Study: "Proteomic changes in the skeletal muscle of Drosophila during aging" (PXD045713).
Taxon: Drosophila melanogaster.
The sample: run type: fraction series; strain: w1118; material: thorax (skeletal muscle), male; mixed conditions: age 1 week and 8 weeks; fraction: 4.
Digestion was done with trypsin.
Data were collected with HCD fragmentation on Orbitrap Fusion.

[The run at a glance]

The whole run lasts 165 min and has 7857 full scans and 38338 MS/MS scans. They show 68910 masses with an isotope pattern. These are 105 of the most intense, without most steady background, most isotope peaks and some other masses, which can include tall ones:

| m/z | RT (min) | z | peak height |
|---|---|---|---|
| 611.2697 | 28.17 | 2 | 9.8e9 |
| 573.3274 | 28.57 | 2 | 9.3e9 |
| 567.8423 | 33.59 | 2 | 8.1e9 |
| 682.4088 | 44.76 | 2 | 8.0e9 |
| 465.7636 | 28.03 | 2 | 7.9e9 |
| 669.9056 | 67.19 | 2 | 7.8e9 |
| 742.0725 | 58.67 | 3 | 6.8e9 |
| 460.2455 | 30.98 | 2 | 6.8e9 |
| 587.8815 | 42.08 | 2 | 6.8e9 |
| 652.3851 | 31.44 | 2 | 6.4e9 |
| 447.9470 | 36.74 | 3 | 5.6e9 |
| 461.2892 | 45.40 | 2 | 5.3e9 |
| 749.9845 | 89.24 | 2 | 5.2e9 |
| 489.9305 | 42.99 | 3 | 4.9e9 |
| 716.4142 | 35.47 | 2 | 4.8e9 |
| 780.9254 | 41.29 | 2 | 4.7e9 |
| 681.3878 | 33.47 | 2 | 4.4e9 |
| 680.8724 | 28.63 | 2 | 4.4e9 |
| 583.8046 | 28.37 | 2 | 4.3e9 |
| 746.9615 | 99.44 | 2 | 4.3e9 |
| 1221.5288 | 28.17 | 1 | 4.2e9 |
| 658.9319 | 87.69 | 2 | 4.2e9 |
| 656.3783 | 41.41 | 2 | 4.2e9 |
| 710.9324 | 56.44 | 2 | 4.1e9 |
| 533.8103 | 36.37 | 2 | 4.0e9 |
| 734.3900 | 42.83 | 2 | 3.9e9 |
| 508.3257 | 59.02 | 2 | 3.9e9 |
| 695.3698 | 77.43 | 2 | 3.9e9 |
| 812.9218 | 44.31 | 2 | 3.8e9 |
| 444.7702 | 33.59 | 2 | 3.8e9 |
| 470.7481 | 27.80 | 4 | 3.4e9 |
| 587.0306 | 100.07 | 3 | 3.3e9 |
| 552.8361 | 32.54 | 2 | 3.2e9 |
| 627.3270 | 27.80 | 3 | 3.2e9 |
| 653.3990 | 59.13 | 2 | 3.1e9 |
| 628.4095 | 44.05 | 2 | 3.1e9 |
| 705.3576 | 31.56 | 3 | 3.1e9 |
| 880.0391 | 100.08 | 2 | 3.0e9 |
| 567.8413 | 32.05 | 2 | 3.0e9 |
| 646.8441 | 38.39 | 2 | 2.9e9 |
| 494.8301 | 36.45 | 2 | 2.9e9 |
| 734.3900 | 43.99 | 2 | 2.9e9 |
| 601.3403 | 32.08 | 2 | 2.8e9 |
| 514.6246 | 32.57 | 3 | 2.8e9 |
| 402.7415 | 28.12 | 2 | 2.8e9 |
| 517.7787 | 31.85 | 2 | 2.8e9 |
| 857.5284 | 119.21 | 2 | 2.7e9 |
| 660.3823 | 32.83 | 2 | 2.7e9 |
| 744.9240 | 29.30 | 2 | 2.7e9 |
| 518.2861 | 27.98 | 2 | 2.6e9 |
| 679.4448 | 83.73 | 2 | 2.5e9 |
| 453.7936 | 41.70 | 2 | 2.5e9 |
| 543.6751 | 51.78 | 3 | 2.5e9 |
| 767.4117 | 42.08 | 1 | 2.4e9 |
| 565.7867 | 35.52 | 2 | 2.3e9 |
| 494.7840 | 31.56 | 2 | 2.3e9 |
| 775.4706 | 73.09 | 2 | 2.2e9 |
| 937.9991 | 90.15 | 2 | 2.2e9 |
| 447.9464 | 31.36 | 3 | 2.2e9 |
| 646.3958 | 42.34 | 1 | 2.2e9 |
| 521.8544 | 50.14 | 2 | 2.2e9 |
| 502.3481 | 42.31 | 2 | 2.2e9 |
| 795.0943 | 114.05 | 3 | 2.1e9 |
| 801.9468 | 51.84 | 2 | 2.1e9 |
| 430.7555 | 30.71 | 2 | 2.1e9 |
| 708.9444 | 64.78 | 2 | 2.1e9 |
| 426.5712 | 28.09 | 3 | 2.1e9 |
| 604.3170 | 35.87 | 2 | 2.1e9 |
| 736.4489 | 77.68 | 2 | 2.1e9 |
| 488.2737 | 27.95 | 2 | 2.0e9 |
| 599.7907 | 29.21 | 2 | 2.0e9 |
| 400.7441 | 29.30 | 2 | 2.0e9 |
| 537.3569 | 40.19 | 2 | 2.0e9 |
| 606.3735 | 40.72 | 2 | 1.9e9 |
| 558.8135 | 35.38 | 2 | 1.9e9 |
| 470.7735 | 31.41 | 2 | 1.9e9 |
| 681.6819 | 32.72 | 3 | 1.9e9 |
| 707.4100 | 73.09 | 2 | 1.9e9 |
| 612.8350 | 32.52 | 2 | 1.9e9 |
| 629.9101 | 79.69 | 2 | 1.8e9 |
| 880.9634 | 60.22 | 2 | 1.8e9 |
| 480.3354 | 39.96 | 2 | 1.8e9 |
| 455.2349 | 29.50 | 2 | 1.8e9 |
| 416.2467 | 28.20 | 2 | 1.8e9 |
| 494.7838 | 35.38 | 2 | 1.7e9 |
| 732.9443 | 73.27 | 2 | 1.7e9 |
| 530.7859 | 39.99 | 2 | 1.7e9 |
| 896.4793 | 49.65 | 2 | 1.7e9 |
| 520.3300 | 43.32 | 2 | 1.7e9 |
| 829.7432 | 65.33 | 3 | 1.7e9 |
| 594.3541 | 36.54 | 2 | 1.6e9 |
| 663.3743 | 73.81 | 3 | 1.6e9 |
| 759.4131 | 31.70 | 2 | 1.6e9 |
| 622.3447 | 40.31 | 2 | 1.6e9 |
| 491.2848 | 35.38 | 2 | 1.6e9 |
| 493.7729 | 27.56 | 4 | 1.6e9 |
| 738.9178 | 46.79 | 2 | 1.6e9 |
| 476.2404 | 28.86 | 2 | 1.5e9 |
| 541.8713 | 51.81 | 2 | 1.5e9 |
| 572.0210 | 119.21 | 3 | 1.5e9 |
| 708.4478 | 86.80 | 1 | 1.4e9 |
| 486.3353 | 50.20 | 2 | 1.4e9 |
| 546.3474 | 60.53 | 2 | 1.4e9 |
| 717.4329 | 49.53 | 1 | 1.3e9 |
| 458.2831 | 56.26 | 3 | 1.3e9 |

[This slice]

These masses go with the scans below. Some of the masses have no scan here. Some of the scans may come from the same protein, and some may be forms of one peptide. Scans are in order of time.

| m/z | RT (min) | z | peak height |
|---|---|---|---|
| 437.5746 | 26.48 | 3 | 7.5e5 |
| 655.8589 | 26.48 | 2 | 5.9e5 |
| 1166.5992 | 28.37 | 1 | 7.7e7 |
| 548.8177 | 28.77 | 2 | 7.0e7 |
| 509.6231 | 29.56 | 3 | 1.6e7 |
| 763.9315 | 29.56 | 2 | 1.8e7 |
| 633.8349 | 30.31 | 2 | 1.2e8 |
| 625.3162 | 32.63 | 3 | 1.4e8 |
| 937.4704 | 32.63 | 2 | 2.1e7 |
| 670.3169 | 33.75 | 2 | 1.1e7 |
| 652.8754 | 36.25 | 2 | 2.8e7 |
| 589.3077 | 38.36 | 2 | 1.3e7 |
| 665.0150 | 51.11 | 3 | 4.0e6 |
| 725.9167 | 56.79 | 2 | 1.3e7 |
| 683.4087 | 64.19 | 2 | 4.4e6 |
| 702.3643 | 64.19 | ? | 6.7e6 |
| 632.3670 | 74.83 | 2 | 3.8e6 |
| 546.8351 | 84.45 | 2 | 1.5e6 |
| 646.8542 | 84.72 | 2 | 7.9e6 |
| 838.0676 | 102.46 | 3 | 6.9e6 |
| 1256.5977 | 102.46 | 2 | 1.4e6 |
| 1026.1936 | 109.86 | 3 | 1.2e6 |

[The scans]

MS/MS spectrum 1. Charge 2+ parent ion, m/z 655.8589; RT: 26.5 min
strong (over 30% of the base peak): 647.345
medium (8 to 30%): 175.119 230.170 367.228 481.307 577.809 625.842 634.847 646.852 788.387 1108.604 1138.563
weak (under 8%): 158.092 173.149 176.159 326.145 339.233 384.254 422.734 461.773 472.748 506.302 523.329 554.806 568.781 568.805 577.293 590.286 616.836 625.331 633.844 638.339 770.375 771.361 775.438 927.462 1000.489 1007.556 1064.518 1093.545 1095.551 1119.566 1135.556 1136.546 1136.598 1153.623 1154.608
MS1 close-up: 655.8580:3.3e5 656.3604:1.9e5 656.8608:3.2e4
Plausible peptides:
* (tmt)-HRPTASAGER (confidence 0.98)
From: LD29862p (Q4QQB6)
Annotated peaks: y1 = 175.12 | y6 = 590.29 | y8 = 788.39 | y9++ = 472.75 | b1 = 367.23 | b2 = 523.33 | b8 = 1007.56 | b9 = 1136.60 | b9++ = 568.81 | y1-NH3 = 158.09 | y8-H2O = 770.38 | y8-NH3 = 771.36 | y9-NH3 = 927.46 | b2-NH3 = 506.30 | b5-NH3 = 775.44 | b9-NH3 = 1119.57 | a1 = 339.23 | a9 = 1108.60 | prec-H2O++ = 646.85 | prec-NH3++ = 647.35 | intact tag = 230.17

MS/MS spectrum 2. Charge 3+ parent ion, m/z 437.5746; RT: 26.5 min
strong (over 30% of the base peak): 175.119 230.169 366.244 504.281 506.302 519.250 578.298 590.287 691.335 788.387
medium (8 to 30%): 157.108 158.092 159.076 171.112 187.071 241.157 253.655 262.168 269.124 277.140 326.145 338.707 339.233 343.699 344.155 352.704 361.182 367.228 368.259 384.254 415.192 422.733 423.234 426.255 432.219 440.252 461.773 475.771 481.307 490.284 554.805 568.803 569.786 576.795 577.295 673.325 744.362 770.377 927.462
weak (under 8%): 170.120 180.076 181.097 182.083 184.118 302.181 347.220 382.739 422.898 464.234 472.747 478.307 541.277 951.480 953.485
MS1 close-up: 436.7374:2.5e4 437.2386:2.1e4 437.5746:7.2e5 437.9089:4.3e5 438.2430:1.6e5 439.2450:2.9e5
Same neutral mass as scan 1, in a different charge state and at about the same time. Shared peaks include that scan's b1, b9++, y1, y6, y8 and y9++.
Plausible peptides:
* (tmt)-HRPTASAGER (confidence 0.99)
From: LD29862p (Q4QQB6)
Annotated peaks: y1 = 175.12 | y3 = 361.18 | y3++ = 181.10 | y4 = 432.22 | y5 = 519.25 | y6 = 590.29 | y7 = 691.34 | y8 = 788.39 | y9++ = 472.75 | b1 = 367.23 | b1++ = 184.12 | b2++ = 262.17 | b6++ = 440.25 | b7++ = 475.77 | b8++ = 504.28 | b9++ = 568.80 | y1-H2O = 157.11 | y1-NH3 = 158.09 | y3-NH3 = 344.16 | y4-NH3 = 415.19 | y7-H2O = 673.33 | y8-H2O = 770.38 | y9-NH3 = 927.46 | y9-NH3++ = 464.23 | b2-NH3 = 506.30 | b2-NH3++ = 253.66 | b3-NH3++ = 302.18 | b4-NH3++ = 352.70 | a1 = 339.23 | int(AS) = 159.08 | int(GE) = 187.07 | intact tag = 230.17

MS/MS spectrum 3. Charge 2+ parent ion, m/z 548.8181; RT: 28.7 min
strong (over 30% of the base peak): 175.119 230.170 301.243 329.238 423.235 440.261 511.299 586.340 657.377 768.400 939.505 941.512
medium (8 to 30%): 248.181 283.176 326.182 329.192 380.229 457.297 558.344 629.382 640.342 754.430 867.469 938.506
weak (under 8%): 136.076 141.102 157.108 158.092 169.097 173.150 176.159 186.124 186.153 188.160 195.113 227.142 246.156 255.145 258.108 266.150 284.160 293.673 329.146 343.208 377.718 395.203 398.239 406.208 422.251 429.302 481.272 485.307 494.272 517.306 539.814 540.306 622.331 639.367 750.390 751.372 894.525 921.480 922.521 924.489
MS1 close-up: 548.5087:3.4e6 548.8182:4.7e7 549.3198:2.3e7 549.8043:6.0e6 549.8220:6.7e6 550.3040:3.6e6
Plausible peptides:
* (tmt)-VQEAPPAR (confidence 0.99)
From: COP9 signalosome complex subunit 8 (CSN8, Q7KTH8)
Annotated peaks: y1 = 175.12 | y2 = 246.16 | y3 = 343.21 | y4 = 440.26 | y5 = 511.30 | y6 = 640.34 | y7 = 768.40 | b1 = 329.24 | b2 = 457.30 | b3 = 586.34 | b4 = 657.38 | b5 = 754.43 | b7 = 922.52 | y1-H2O = 157.11 | y1-NH3 = 158.09 | y3-NH3 = 326.18 | y4-H2O = 422.25 | y4-NH3 = 423.24 | y5-NH3 = 494.27 | y6-H2O = 622.33 | y7-H2O = 750.39 | y7-NH3 = 751.37 | b4-H2O = 639.37 | a1 = 301.24 | a2 = 429.30 | a3 = 558.34 | a4 = 629.38 | a7 = 894.53 | prec-H2O++ = 539.81 | prec-NH3++ = 540.31 | int(AP-CO) = 141.10 | int(AP) = 169.10 | int(PP) = 195.11 | int(QE) = 258.11 | int(APP) = 266.15 | int(QEA) = 329.15 | intact tag = 230.17

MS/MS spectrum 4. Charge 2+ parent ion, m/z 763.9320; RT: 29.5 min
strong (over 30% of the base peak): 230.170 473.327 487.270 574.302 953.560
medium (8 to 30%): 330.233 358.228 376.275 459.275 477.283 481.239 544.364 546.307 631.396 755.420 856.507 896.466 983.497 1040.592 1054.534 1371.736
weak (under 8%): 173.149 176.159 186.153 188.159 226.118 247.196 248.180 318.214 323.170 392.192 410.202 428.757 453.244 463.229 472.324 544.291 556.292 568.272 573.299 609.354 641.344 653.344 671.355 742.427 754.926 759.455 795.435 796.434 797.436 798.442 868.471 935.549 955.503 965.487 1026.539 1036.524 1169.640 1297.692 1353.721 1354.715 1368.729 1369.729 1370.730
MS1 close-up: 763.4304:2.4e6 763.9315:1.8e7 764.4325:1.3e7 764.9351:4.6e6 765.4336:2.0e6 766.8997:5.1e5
Plausible peptides:
* (tmt)-QESPPQSAPK(tmt) (confidence 0.99)
From: Transcription factor BTF3 (uncNacbeta, Q9VPR2)
Annotated peaks: y1 = 376.28 | y2 = 473.33 | y3 = 544.36 | y4 = 631.40 | y5 = 759.46 | y6 = 856.51 | y6++ = 428.76 | y7 = 953.56 | y7++ = 477.28 | y8 = 1040.59 | y9 = 1169.64 | b1 = 358.23 | b2 = 487.27 | b3 = 574.30 | b4 = 671.36 | b6 = 896.47 | b7 = 983.50 | b8 = 1054.53 | y5-NH3 = 742.43 | y7-H2O = 935.55 | b3-H2O = 556.29 | b4-H2O = 653.34 | b7-H2O = 965.49 | b8-H2O = 1036.52 | a1 = 330.23 | a2 = 459.28 | a3 = 546.31 | a6 = 868.47 | a7 = 955.50 | a8 = 1026.54 | prec-H2O++ = 754.93 | prec-NH3++ = 755.42 | int(PQ) = 226.12 | int(PPQ) = 323.17 | int(SPPQ) = 410.20 | int(PPQSA) = 481.24 | intact tag = 230.17

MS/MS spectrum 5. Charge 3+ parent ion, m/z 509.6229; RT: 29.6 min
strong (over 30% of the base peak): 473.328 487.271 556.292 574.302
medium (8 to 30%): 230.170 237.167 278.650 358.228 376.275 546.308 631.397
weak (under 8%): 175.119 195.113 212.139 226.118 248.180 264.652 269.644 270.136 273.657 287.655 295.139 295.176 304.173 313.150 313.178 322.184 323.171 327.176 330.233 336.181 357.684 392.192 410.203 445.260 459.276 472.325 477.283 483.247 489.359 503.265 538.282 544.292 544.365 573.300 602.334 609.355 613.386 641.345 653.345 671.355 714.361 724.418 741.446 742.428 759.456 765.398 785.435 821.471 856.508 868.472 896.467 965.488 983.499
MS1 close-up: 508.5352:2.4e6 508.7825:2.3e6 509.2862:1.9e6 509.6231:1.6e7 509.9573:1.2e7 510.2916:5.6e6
The same neutral mass as scan 4, at another charge and at about the same time. Shared peaks include scan 4's b7, y1, y2, y3, y4, y5, y6 and y7++.
Plausible peptides:
* (tmt)-QESPPQSAPK(tmt) (confidence 0.99)
From: Transcription factor BTF3 (uncNacbeta, Q9VPR2)
Annotated peaks: y1 = 376.28 | y2 = 473.33 | y2++ = 237.17 | y3 = 544.37 | y4 = 631.40 | y5 = 759.46 | y6 = 856.51 | y7++ = 477.28 | b1 = 358.23 | b2 = 487.27 | b3 = 574.30 | b4 = 671.36 | b6 = 896.47 | b7 = 983.50 | y4-H2O = 613.39 | y5-H2O = 741.45 | y5-NH3 = 742.43 | b3-H2O = 556.29 | b4-H2O = 653.35 | b7-H2O = 965.49 | a1 = 330.23 | a2 = 459.28 | a3 = 546.31 | a6 = 868.47 | int(PP) = 195.11 | int(PQ) = 226.12 | int(PQS-H2O) = 295.14 | int(PQS) = 313.15 | int(PPQ) = 323.17 | int(SPPQ) = 410.20 | intact tag = 230.17

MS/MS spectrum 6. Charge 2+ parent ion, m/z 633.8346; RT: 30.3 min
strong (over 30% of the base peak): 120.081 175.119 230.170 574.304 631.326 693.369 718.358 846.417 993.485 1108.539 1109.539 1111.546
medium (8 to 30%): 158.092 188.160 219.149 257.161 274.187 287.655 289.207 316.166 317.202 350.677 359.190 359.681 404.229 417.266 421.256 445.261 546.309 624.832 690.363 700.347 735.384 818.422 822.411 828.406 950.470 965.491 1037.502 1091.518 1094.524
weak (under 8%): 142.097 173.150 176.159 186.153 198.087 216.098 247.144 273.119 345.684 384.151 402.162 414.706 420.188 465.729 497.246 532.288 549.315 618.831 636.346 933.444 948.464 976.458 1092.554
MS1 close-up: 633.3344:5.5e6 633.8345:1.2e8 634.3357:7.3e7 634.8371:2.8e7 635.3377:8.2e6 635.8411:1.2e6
Plausible peptides:
* (tmt)-SQEGSQFVR (confidence 0.99)
From: Eukaryotic peptide chain release factor subunit 1 (eRF1, Q9VPH7)
Annotated peaks: y1 = 175.12 | y2 = 274.19 | y3 = 421.26 | y4 = 549.32 | y5 = 636.35 | y6 = 693.37 | y7 = 822.41 | y8 = 950.47 | b1 = 317.20 | b2 = 445.26 | b3 = 574.30 | b4 = 631.33 | b5 = 718.36 | b6 = 846.42 | b7 = 993.49 | b8 = 1092.55 | y1-NH3 = 158.09 | y2-NH3 = 257.16 | y3-NH3 = 404.23 | y4-NH3 = 532.29 | y8-NH3 = 933.44 | b5-H2O = 700.35 | b6-H2O = 828.41 | b7-NH3 = 976.46 | a1 = 289.21 | a2 = 417.27 | a3 = 546.31 | a5 = 690.36 | a6 = 818.42 | a7 = 965.49 | prec-H2O++ = 624.83 | int(SQ-H2O) = 198.09 | int(SQ) = 216.10 | int(FV-CO) = 219.15 | int(FV) = 247.14 | int(GSQ) = 273.12 | int(QEGS) = 402.16 | int(GSQF) = 420.19 | imm F = 120.08 | intact tag = 230.17

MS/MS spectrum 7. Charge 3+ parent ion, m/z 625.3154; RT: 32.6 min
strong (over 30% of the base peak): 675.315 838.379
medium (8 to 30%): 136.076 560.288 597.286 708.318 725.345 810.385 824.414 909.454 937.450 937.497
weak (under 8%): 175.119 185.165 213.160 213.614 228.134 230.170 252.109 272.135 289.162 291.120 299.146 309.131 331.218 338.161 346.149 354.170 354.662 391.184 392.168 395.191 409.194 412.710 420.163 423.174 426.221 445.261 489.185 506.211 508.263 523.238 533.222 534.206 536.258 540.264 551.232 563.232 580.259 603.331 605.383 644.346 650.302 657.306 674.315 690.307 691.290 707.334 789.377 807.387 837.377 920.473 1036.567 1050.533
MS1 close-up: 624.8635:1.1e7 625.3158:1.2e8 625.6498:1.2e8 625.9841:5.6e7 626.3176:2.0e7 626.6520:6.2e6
Plausible peptides:
* (tmt)-TNDDYVIVQGNHNR (confidence 0.99)
From: IP01061p (BEST:GH12586, Q9VSX2)
Annotated peaks: y1 = 175.12 | y2 = 289.16 | y3 = 426.22 | y3++ = 213.61 | y4 = 540.26 | y5 = 597.29 | y5++ = 299.15 | y6 = 725.35 | y7 = 824.41 | y7++ = 412.71 | y8 = 937.50 | y9 = 1036.57 | b1 = 331.22 | b2 = 445.26 | b3 = 560.29 | b4 = 675.32 | b5 = 838.38 | b6 = 937.45 | b7 = 1050.53 | y2-NH3 = 272.14 | y3-NH3 = 409.19 | y4-NH3 = 523.24 | y5-NH3 = 580.26 | y6-NH3 = 708.32 | y6-NH3++ = 354.66 | y7-NH3 = 807.39 | y8-NH3 = 920.47 | b4-H2O = 657.31 | a5 = 810.39 | a6 = 909.45 | int(VI-CO) = 185.17 | int(VI) = 213.16 | int(VQ) = 228.13 | int(NH) = 252.11 | int(GNH) = 309.13 | int(GNHN) = 423.17 | imm Y = 136.08 | intact tag = 230.17

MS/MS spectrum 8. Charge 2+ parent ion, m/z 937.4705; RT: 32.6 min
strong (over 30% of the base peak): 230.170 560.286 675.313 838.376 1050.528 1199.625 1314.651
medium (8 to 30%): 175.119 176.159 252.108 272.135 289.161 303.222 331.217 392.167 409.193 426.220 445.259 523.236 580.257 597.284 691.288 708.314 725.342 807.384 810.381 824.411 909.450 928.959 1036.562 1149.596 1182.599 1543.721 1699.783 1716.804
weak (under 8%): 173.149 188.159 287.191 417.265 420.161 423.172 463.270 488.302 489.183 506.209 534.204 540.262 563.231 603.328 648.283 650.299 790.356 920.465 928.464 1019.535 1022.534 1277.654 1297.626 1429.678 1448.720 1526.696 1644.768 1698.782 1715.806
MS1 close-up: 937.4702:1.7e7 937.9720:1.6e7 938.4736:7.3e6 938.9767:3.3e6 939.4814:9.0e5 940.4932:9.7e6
The same neutral mass as scan 7, in a different charge state and at about the same time. Recurring here: scan 7's y1, y2, y3, y4, y5, y6, y7 and y9.
Plausible peptides:
* (tmt)-TNDDYVIVQGNHNR (confidence 0.99)
From: IP01061p (BEST:GH12586, Q9VSX2)
Annotated peaks: y1 = 175.12 | y2 = 289.16 | y3 = 426.22 | y4 = 540.26 | y5 = 597.28 | y6 = 725.34 | y7 = 824.41 | y9 = 1036.56 | y10 = 1199.63 | y11 = 1314.65 | y12 = 1429.68 | y13 = 1543.72 | b1 = 331.22 | b2 = 445.26 | b3 = 560.29 | b4 = 675.31 | b5 = 838.38 | b7 = 1050.53 | b8 = 1149.60 | b9 = 1277.65 | b11 = 1448.72 | y2-NH3 = 272.14 | y3-NH3 = 409.19 | y4-NH3 = 523.24 | y5-NH3 = 580.26 | y6-NH3 = 708.31 | y7-NH3 = 807.38 | y8-NH3 = 920.47 | y9-NH3 = 1019.54 | y10-NH3 = 1182.60 | y11-NH3 = 1297.63 | y13-NH3 = 1526.70 | a1 = 303.22 | a2 = 417.27 | a5 = 810.38 | a7 = 1022.53 | prec-H2O++ = 928.46 | prec-NH3++ = 928.96 | int(NH) = 252.11 | int(GNHN) = 423.17 | intact tag = 230.17

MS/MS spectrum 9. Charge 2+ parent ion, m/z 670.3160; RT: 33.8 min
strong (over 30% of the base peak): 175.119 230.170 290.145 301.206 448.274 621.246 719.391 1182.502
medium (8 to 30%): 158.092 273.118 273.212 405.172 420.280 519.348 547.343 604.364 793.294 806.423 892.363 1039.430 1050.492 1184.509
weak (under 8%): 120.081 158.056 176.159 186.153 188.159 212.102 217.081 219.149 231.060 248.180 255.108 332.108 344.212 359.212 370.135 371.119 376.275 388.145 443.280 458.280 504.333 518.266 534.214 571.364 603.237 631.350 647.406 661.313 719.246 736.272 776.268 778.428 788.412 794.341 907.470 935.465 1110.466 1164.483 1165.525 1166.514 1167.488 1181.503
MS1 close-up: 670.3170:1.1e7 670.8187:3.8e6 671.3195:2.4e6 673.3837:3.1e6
Plausible peptides:
* (tmt)-AFVGDSEDDR (confidence 0.99)
From: Phosrestin-1 (Arr2, P19107)
Annotated peaks: y1 = 175.12 | y2 = 290.15 | y3 = 405.17 | y4 = 534.21 | y5 = 621.25 | y6 = 736.27 | y7 = 793.29 | y8 = 892.36 | y9 = 1039.43 | b1 = 301.21 | b2 = 448.27 | b3 = 547.34 | b4 = 604.36 | b5 = 719.39 | b6 = 806.42 | b7 = 935.47 | b8 = 1050.49 | b9 = 1165.53 | y1-NH3 = 158.09 | y2-NH3 = 273.12 | y3-NH3 = 388.15 | y5-H2O = 603.24 | y6-NH3 = 719.25 | y7-NH3 = 776.27 | b6-H2O = 788.41 | a1 = 273.21 | a2 = 420.28 | a3 = 519.35 | a6 = 778.43 | a7 = 907.47 | prec-H2O++ = 661.31 | int(SE) = 217.08 | int(DD) = 231.06 | int(DSE) = 332.11 | imm F = 120.08 | intact tag = 230.17

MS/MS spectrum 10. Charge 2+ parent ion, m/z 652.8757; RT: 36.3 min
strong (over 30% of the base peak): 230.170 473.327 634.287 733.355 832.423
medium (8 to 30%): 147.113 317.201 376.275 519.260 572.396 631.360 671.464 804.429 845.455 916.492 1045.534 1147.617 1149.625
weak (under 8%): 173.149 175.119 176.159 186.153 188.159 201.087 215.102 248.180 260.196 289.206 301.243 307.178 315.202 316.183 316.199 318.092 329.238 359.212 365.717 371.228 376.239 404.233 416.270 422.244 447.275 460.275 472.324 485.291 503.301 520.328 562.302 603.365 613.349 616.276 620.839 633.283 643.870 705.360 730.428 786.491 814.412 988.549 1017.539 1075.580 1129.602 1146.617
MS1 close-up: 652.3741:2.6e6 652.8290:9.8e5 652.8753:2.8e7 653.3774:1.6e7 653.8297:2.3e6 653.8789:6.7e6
Plausible peptides:
* (tmt)-SSDDVVPK(tmt) (confidence 0.99)
From: Ribosome biogenesis protein BRX1 homolog (CG11583, Q9VZE6)
Annotated peaks: y1 = 376.28 | y2 = 473.33 | y3 = 572.40 | y4 = 671.46 | y5 = 786.49 | y7 = 988.55 | b1 = 317.20 | b2 = 404.23 | b3 = 519.26 | b4 = 634.29 | b5 = 733.36 | b6 = 832.42 | b4-H2O = 616.28 | b6-H2O = 814.41 | a1 = 289.21 | a2 = 376.24 | a5 = 705.36 | a6 = 804.43 | prec-H2O++ = 643.87 | int(DV) = 215.10 | int(SDD) = 318.09 | intact tag = 230.17

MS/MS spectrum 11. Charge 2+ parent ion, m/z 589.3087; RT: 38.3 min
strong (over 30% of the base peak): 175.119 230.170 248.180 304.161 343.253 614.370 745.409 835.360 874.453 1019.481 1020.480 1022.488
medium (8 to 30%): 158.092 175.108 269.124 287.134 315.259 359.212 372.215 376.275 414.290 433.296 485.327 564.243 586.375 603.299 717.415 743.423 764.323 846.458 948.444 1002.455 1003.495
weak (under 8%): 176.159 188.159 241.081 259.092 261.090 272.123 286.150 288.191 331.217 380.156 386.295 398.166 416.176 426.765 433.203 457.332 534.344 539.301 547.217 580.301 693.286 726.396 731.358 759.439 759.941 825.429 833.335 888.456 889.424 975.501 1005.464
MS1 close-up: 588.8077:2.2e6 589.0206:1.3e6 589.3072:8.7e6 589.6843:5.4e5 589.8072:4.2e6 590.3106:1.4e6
Plausible peptides:
* (tmt)-LAAEMEER (confidence 0.99)
From: Uncharacterized protein, isoform A (Dmel\CG9018, Q9W039)
Annotated peaks: y1 = 175.12 | y2 = 304.16 | y3 = 433.20 | y4 = 564.24 | y5 = 693.29 | y6 = 764.32 | y7 = 835.36 | b1 = 343.25 | b2 = 414.29 | b3 = 485.33 | b4 = 614.37 | b5 = 745.41 | b6 = 874.45 | b7 = 1003.50 | y1-NH3 = 158.09 | y2-H2O = 286.15 | y2-NH3 = 287.13 | y3-NH3 = 416.18 | y4-NH3 = 547.22 | a1 = 315.26 | a2 = 386.30 | a3 = 457.33 | a4 = 586.38 | a5 = 717.42 | a6 = 846.46 | a7 = 975.50 | prec-H2O++ = 580.30 | int(EE-H2O) = 241.08 | int(EE) = 259.09 | int(EM) = 261.09 | int(AAE) = 272.12 | intact tag = 230.17

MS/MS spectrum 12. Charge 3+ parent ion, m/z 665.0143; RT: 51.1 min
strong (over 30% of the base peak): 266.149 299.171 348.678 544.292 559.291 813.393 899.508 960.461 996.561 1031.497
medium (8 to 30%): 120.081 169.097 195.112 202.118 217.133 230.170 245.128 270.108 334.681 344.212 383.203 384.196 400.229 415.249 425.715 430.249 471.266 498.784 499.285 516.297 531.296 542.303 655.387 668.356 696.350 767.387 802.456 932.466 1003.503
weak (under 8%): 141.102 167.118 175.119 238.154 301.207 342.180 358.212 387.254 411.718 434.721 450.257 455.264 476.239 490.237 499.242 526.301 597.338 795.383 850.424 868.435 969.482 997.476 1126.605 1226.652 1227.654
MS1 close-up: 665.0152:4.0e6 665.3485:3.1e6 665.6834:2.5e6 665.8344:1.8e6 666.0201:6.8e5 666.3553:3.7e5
Plausible peptides:
* (tmt)-AEEHATEPPFLAAPQR (confidence 0.99)
From: Protein stoned-A (stnA, Q24211)
Annotated peaks: y1 = 175.12 | y3 = 400.23 | y4 = 471.27 | y5 = 542.30 | y6 = 655.39 | y7 = 802.46 | y8 = 899.51 | y8++ = 450.26 | y9 = 996.56 | y9++ = 498.78 | y11 = 1226.65 | b1 = 301.21 | b2 = 430.25 | b3 = 559.29 | b4 = 696.35 | b4++ = 348.68 | b5 = 767.39 | b5++ = 384.20 | b6 = 868.44 | b6++ = 434.72 | b7 = 997.48 | b7++ = 499.24 | y3-NH3 = 383.20 | b6-H2O = 850.42 | b6-H2O++ = 425.72 | b7-H2O++ = 490.24 | a3 = 531.30 | a4 = 668.36 | a7 = 969.48 | int(PPF) = 342.18 | int(PFL) = 358.21 | int(PPFL) = 455.26 | int(PPFLA) = 526.30 | int(PPFLAA) = 597.34 | imm F = 120.08 | intact tag = 230.17 | y9++ isotope = 499.29 | y11 isotope = 1227.65

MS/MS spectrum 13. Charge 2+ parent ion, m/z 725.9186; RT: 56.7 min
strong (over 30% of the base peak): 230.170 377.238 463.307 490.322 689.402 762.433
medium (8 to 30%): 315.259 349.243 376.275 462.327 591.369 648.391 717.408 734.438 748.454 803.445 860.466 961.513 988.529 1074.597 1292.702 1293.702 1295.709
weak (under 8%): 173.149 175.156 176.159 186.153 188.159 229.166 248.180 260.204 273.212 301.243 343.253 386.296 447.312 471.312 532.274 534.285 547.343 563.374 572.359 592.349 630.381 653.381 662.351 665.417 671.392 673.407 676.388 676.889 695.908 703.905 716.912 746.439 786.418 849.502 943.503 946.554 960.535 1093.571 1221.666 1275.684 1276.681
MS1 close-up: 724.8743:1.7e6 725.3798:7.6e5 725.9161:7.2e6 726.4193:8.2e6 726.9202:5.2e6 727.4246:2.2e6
Plausible peptides:
* (tmt)-FLTGNPESK(tmt) (confidence 0.99)
From: Rad, Gem/Kir family member 3, isoform E (Rgk3, A0A076NAB7)
Annotated peaks: y1 = 376.28 | y2 = 463.31 | y3 = 592.35 | y4 = 689.40 | y5 = 803.45 | y6 = 860.47 | y7 = 961.51 | y8 = 1074.60 | b1 = 377.24 | b2 = 490.32 | b3 = 591.37 | b4 = 648.39 | b5 = 762.43 | b7 = 988.53 | y4-H2O = 671.39 | y5-NH3 = 786.42 | y7-H2O = 943.50 | b4-H2O = 630.38 | a1 = 349.24 | a2 = 462.33 | a3 = 563.37 | a5 = 734.44 | a7 = 960.54 | prec-H2O++ = 716.91 | prec-NH3++ = 717.41 | intact tag = 230.17

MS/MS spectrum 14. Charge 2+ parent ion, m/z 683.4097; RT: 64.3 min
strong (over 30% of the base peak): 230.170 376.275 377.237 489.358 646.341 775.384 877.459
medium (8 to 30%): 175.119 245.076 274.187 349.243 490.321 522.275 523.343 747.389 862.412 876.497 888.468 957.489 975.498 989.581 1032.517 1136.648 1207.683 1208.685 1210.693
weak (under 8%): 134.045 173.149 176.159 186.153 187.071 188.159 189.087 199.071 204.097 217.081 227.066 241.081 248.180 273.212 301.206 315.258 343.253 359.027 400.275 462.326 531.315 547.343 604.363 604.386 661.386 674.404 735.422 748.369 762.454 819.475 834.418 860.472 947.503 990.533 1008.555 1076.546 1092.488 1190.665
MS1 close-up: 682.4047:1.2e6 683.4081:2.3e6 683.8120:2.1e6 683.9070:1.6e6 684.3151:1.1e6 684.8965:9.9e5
Plausible peptides:
* (tmt)-FIGGGTDIK(tmt) (confidence 0.99)
From: Glutaredoxin-2, mitochondrial (Grx1, Q9VVT6)
Annotated peaks: y1 = 376.28 | y2 = 489.36 | y3 = 604.39 | y5 = 762.45 | y6 = 819.48 | y7 = 876.50 | y8 = 989.58 | b1 = 377.24 | b2 = 490.32 | b3 = 547.34 | b4 = 604.36 | b5 = 661.39 | b7 = 877.46 | a1 = 349.24 | a2 = 462.33 | prec-H2O++ = 674.40 | intact tag = 230.17

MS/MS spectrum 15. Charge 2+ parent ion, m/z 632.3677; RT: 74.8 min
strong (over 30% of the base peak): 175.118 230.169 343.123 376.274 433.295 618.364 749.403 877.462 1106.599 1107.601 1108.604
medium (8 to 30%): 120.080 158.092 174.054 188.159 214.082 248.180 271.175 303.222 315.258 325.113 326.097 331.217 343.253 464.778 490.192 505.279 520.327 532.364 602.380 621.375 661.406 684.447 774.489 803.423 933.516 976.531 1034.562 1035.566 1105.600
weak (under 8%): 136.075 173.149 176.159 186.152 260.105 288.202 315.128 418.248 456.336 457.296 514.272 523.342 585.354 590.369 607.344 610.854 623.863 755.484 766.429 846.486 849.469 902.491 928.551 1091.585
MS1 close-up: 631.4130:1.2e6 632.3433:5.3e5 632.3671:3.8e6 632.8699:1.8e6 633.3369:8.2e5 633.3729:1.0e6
Plausible peptides:
* (tmt)-TSSLMQVLR (confidence 0.99)
From: IP16073p (Dmel\CG7882, Q0IGX4)
Annotated peaks: y1 = 175.12 | y2 = 288.20 | y7 = 846.49 | y8 = 933.52 | b1 = 331.22 | b2 = 418.25 | b3 = 505.28 | b4 = 618.36 | b5 = 749.40 | b6 = 877.46 | b7 = 976.53 | y1-NH3 = 158.09 | y2-NH3 = 271.18 | a1 = 303.22 | a4 = 590.37 | a6 = 849.47 | intact tag = 230.17

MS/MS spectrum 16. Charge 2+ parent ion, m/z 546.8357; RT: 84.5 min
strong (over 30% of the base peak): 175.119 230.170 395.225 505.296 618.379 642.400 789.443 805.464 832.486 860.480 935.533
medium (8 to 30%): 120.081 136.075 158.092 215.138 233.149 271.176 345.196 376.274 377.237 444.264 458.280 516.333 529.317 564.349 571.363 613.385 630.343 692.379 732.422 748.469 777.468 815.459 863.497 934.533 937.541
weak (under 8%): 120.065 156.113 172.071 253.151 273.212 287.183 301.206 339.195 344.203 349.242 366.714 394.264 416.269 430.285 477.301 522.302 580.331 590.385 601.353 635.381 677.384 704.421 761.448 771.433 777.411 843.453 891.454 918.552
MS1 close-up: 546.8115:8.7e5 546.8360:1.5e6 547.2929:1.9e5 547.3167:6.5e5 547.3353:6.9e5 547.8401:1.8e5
Plausible peptides:
* (tmt)-DLALYIR (confidence 0.99)
From: Uncharacterized protein, isoform E (CG30048, A0ACD4DAI6)
Annotated peaks: y1 = 175.12 | y4 = 564.35 | y5 = 635.38 | y6 = 748.47 | b1 = 345.20 | b2 = 458.28 | b3 = 529.32 | b4 = 642.40 | b5 = 805.46 | b6 = 918.55 | y1-NH3 = 158.09 | y2-NH3 = 271.18 | a2 = 430.29 | a5 = 777.47 | imm Y = 136.08 | intact tag = 230.17

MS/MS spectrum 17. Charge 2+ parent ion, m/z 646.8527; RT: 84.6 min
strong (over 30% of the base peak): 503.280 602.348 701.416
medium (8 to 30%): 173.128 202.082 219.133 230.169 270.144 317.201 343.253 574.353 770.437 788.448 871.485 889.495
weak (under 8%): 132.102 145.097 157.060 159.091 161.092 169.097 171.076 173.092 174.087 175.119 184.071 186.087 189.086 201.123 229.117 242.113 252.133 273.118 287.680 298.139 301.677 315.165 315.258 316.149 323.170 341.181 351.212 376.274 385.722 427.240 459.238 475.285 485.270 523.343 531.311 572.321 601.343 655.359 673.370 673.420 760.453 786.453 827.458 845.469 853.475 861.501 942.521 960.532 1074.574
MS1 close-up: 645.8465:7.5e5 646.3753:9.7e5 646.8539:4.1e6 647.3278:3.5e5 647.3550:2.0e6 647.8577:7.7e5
Plausible peptides:
* (tmt)-SWVVSTANSI (confidence 0.99)
From: Trypsin alpha (alphaTry, P04814)
Annotated peaks: y1 = 132.10 | y2 = 219.13 | b1 = 317.20 | b2 = 503.28 | b3 = 602.35 | b4 = 701.42 | b5 = 788.45 | b6 = 889.50 | b7 = 960.53 | b8 = 1074.57 | y2-H2O = 201.12 | y3-H2O = 315.17 | y3-NH3 = 316.15 | b2-H2O = 485.27 | b5-H2O = 770.44 | b6-H2O = 871.49 | b7-H2O = 942.52 | a2 = 475.29 | a3 = 574.35 | a4 = 673.42 | a5 = 760.45 | a6 = 861.50 | int(TA-CO) = 145.10 | int(ST-CO) = 161.09 | int(ST-H2O) = 171.08 | int(TA) = 173.09 | int(NS-CO) = 174.09 | int(NS-H2O) = 184.07 | int(AN) = 186.09 | int(ST) = 189.09 | int(NS) = 202.08 | int(ANS) = 273.12 | imm W = 159.09 | intact tag = 230.17

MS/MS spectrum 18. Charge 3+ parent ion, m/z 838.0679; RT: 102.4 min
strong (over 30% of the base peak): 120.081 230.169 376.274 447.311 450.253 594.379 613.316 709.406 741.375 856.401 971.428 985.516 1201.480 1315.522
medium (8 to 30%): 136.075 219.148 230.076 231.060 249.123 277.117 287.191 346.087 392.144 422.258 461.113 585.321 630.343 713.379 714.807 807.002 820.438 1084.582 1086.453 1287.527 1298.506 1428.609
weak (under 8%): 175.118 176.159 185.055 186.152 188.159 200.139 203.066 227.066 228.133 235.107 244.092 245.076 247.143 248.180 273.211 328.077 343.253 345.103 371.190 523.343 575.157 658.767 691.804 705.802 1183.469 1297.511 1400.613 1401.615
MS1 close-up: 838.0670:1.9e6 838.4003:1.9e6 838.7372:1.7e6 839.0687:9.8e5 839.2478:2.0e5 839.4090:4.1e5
Plausible peptides:
* (tmt)-GYYQDDDDNIVFEDFAK(tmt) (confidence 0.99)
From: Phosrestin-1 (Arr2, P19107)
Annotated peaks: y1 = 376.27 | y2 = 447.31 | y3 = 594.38 | y4 = 709.41 | y6 = 985.52 | y7 = 1084.58 | b1 = 287.19 | b2 = 450.25 | b3 = 613.32 | b4 = 741.38 | b5 = 856.40 | b6 = 971.43 | b7 = 1086.45 | b8 = 1201.48 | b9 = 1315.52 | b10 = 1428.61 | y5-H2O = 820.44 | b8-H2O = 1183.47 | b9-H2O = 1297.51 | b9-NH3 = 1298.51 | a2 = 422.26 | a3 = 585.32 | a4 = 713.38 | a9 = 1287.53 | a10 = 1400.61 | int(NI-CO) = 200.14 | int(DD-CO) = 203.07 | int(VF-CO) = 219.15 | int(ED-H2O) = 227.07 | int(NI) = 228.13 | int(DN) = 230.08 | int(DD) = 231.06 | int(QD) = 244.09 | int(ED) = 245.08 | int(VF) = 247.14 | int(FE-CO) = 249.12 | int(FE) = 277.12 | int(DDN) = 345.10 | int(DDD) = 346.09 | int(FED) = 392.14 | int(DDDD) = 461.11 | imm F = 120.08 | imm Y = 136.08 | intact tag = 230.17 | a10 isotope = 1401.62

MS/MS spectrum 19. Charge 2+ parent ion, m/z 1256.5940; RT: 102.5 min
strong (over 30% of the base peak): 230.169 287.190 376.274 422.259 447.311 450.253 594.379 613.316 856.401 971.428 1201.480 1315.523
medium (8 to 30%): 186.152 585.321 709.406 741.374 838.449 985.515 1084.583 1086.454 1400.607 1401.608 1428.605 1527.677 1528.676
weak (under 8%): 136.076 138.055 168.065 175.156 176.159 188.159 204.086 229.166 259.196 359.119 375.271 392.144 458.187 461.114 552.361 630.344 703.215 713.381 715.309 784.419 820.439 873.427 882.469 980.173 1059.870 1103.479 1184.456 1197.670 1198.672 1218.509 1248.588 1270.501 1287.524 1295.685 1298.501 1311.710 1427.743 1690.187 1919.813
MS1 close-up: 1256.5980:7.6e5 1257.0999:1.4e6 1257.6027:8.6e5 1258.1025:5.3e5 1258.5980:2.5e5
The same neutral mass as scan 18, in a different charge state and at about the same time. Recurring here: scan 18's b9, b10, y1, y2, y3, y4, y6 and y7.
Plausible peptides:
* (tmt)-GYYQDDDDNIVFEDFAK(tmt) (confidence 0.99)
From: Phosrestin-1 (Arr2, P19107)
Annotated peaks: y1 = 376.27 | y2 = 447.31 | y3 = 594.38 | y4 = 709.41 | y5 = 838.45 | y6 = 985.52 | y7 = 1084.58 | y8 = 1197.67 | y9 = 1311.71 | b1 = 287.19 | b2 = 450.25 | b3 = 613.32 | b4 = 741.37 | b5 = 856.40 | b6 = 971.43 | b7 = 1086.45 | b8 = 1201.48 | b9 = 1315.52 | b10 = 1428.61 | b11 = 1527.68 | y5-H2O = 820.44 | b8-NH3 = 1184.46 | b9-NH3 = 1298.50 | a1 = 259.20 | a2 = 422.26 | a3 = 585.32 | a4 = 713.38 | a9 = 1287.52 | a10 = 1400.61 | int(QDD) = 359.12 | int(FED) = 392.14 | int(DDNI) = 458.19 | int(DDDD) = 461.11 | imm Y = 136.08 | intact tag = 230.17 | a10 isotope = 1401.61 | b11 isotope = 1528.68

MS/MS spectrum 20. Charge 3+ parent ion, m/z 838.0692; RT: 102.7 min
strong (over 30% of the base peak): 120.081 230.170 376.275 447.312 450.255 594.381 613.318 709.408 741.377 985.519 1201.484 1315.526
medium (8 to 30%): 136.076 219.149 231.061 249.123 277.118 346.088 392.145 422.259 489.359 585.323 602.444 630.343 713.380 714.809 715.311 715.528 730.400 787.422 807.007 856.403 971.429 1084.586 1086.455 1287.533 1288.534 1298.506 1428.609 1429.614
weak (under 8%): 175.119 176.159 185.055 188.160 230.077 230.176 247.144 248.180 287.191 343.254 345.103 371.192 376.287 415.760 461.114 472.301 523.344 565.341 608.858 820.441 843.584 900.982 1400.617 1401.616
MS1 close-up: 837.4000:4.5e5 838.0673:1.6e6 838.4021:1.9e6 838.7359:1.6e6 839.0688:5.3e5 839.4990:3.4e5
Same precursor as scan 18 and at about the same time. Recurring here: scan 18's b9, b10, y1, y2, y3, y4, y6 and y7.
Plausible peptides:
* (tmt)-GYYQDDDDNIVFEDFAK(tmt) (confidence 0.99)
From: Phosrestin-1 (Arr2, P19107)
Annotated peaks: y1 = 376.28 | y2 = 447.31 | y3 = 594.38 | y4 = 709.41 | y6 = 985.52 | y7 = 1084.59 | b1 = 287.19 | b2 = 450.26 | b3 = 613.32 | b4 = 741.38 | b5 = 856.40 | b6 = 971.43 | b7 = 1086.46 | b8 = 1201.48 | b9 = 1315.53 | b10 = 1428.61 | y5-H2O = 820.44 | b9-NH3 = 1298.51 | a2 = 422.26 | a3 = 585.32 | a4 = 713.38 | a9 = 1287.53 | a10 = 1400.62 | int(VF-CO) = 219.15 | int(DN) = 230.08 | int(DD) = 231.06 | int(VF) = 247.14 | int(FE-CO) = 249.12 | int(FE) = 277.12 | int(DDN) = 345.10 | int(DDD) = 346.09 | int(FED) = 392.15 | int(DDDD) = 461.11 | imm F = 120.08 | imm Y = 136.08 | intact tag = 230.17 | a9 isotope = 1288.53 | a10 isotope = 1401.62 | b10 isotope = 1429.61

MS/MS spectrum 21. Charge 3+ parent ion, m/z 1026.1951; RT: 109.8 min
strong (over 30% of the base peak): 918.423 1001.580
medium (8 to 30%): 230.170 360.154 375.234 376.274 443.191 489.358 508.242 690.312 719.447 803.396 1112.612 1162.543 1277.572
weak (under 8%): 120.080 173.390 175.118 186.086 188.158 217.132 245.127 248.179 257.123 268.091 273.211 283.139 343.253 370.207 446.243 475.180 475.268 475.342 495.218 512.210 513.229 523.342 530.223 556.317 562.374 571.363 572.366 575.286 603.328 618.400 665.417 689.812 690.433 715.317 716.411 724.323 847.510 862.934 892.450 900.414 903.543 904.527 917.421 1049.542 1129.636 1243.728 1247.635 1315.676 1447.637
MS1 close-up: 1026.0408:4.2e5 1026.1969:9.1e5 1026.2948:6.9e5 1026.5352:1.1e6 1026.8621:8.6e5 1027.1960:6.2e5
Plausible peptides:
* (tmt)-SEEDIDPFDTSIAANLQPGQTELK(tmt) (confidence 0.99)
From: Protein stoned-A (stnA, Q24211)
Annotated peaks: y1 = 376.27 | y2 = 489.36 | y3 = 618.40 | y4 = 719.45 | y5 = 847.51 | y6 = 904.53 | y7 = 1001.58 | y8 = 1129.64 | b2 = 446.24 | b3 = 575.29 | b4 = 690.31 | b5 = 803.40 | b6 = 918.42 | b8 = 1162.54 | b9 = 1277.57 | y8-NH3 = 1112.61 | y8-H2O++ = 556.32 | b6-H2O = 900.41 | b11-H2O = 1447.64 | int(AN) = 186.09 | int(PF-CO) = 217.13 | int(PF) = 245.13 | int(AAN) = 257.12 | int(QPG) = 283.14 | int(DPF) = 360.15 | int(IAAN) = 370.21 | int(DPFD) = 475.18 | int(PGQTE) = 513.23 | imm F = 120.08 | intact tag = 230.17

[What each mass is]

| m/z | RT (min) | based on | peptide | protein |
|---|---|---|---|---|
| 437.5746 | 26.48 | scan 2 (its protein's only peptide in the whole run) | (tmt)-HRPTASAGER | LD29862p (Q4QQB6) (rests on one peptide) |
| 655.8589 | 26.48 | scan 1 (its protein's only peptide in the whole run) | (tmt)-HRPTASAGER | LD29862p (Q4QQB6) (rests on one peptide) |
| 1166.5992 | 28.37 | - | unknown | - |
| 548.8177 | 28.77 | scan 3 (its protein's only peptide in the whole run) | (tmt)-VQEAPPAR | CSN8 (rests on one peptide) |
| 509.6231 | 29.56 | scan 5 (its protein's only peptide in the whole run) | (tmt)-QESPPQSAPK(tmt) | uncNacbeta (rests on one peptide) |
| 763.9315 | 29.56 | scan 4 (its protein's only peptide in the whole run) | (tmt)-QESPPQSAPK(tmt) | uncNacbeta (rests on one peptide) |
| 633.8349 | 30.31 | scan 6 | (tmt)-SQEGSQFVR | eRF1 |
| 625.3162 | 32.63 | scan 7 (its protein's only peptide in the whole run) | (tmt)-TNDDYVIVQGNHNR | IP01061p (Q9VSX2) (rests on one peptide) |
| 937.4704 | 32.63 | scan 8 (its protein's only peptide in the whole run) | (tmt)-TNDDYVIVQGNHNR | IP01061p (Q9VSX2) (rests on one peptide) |
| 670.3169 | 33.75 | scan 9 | (tmt)-AFVGDSEDDR | Arr2 |
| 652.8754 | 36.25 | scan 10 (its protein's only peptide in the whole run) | (tmt)-SSDDVVPK(tmt) | CG11583 (rests on one peptide) |
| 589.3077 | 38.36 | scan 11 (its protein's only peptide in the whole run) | (tmt)-LAAEMEER | Uncharacterized protein, isoform A (Q9W039) (rests on one peptide) |
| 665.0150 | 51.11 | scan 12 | (tmt)-AEEHATEPPFLAAPQR | stnA |
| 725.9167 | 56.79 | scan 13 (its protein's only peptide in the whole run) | (tmt)-FLTGNPESK(tmt) | Rgk3 (rests on one peptide) |
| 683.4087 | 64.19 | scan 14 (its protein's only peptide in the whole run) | (tmt)-FIGGGTDIK(tmt) | Grx1 (rests on one peptide) |
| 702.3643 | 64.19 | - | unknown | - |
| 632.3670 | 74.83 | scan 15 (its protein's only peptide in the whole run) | (tmt)-TSSLMQVLR | IP16073p (Q0IGX4) (rests on one peptide) |
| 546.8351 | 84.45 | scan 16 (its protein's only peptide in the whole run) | (tmt)-DLALYIR | Uncharacterized protein, isoform E (A0ACD4DAI6) (rests on one peptide) |
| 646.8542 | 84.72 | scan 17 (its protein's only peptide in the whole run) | (tmt)-SWVVSTANSI | alphaTry (rests on one peptide) |
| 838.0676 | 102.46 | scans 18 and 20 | (tmt)-GYYQDDDDNIVFEDFAK(tmt) | Arr2 |
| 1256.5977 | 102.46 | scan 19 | (tmt)-GYYQDDDDNIVFEDFAK(tmt) | Arr2 |
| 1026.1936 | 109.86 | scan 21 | (tmt)-SEEDIDPFDTSIAANLQPGQTELK(tmt) | stnA |

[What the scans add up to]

- Scans 9, 18, 19 and 20: 2 peptides of Phosrestin-1 (Arr2, P19107). These scans cover residues 146-155 and 375-391 of its 401 residues.
- Scans 12 and 21: 2 peptides of Protein stoned-A (stnA, Q24211). These scans cover residues 488-503 and 750-773 of its 850 residues.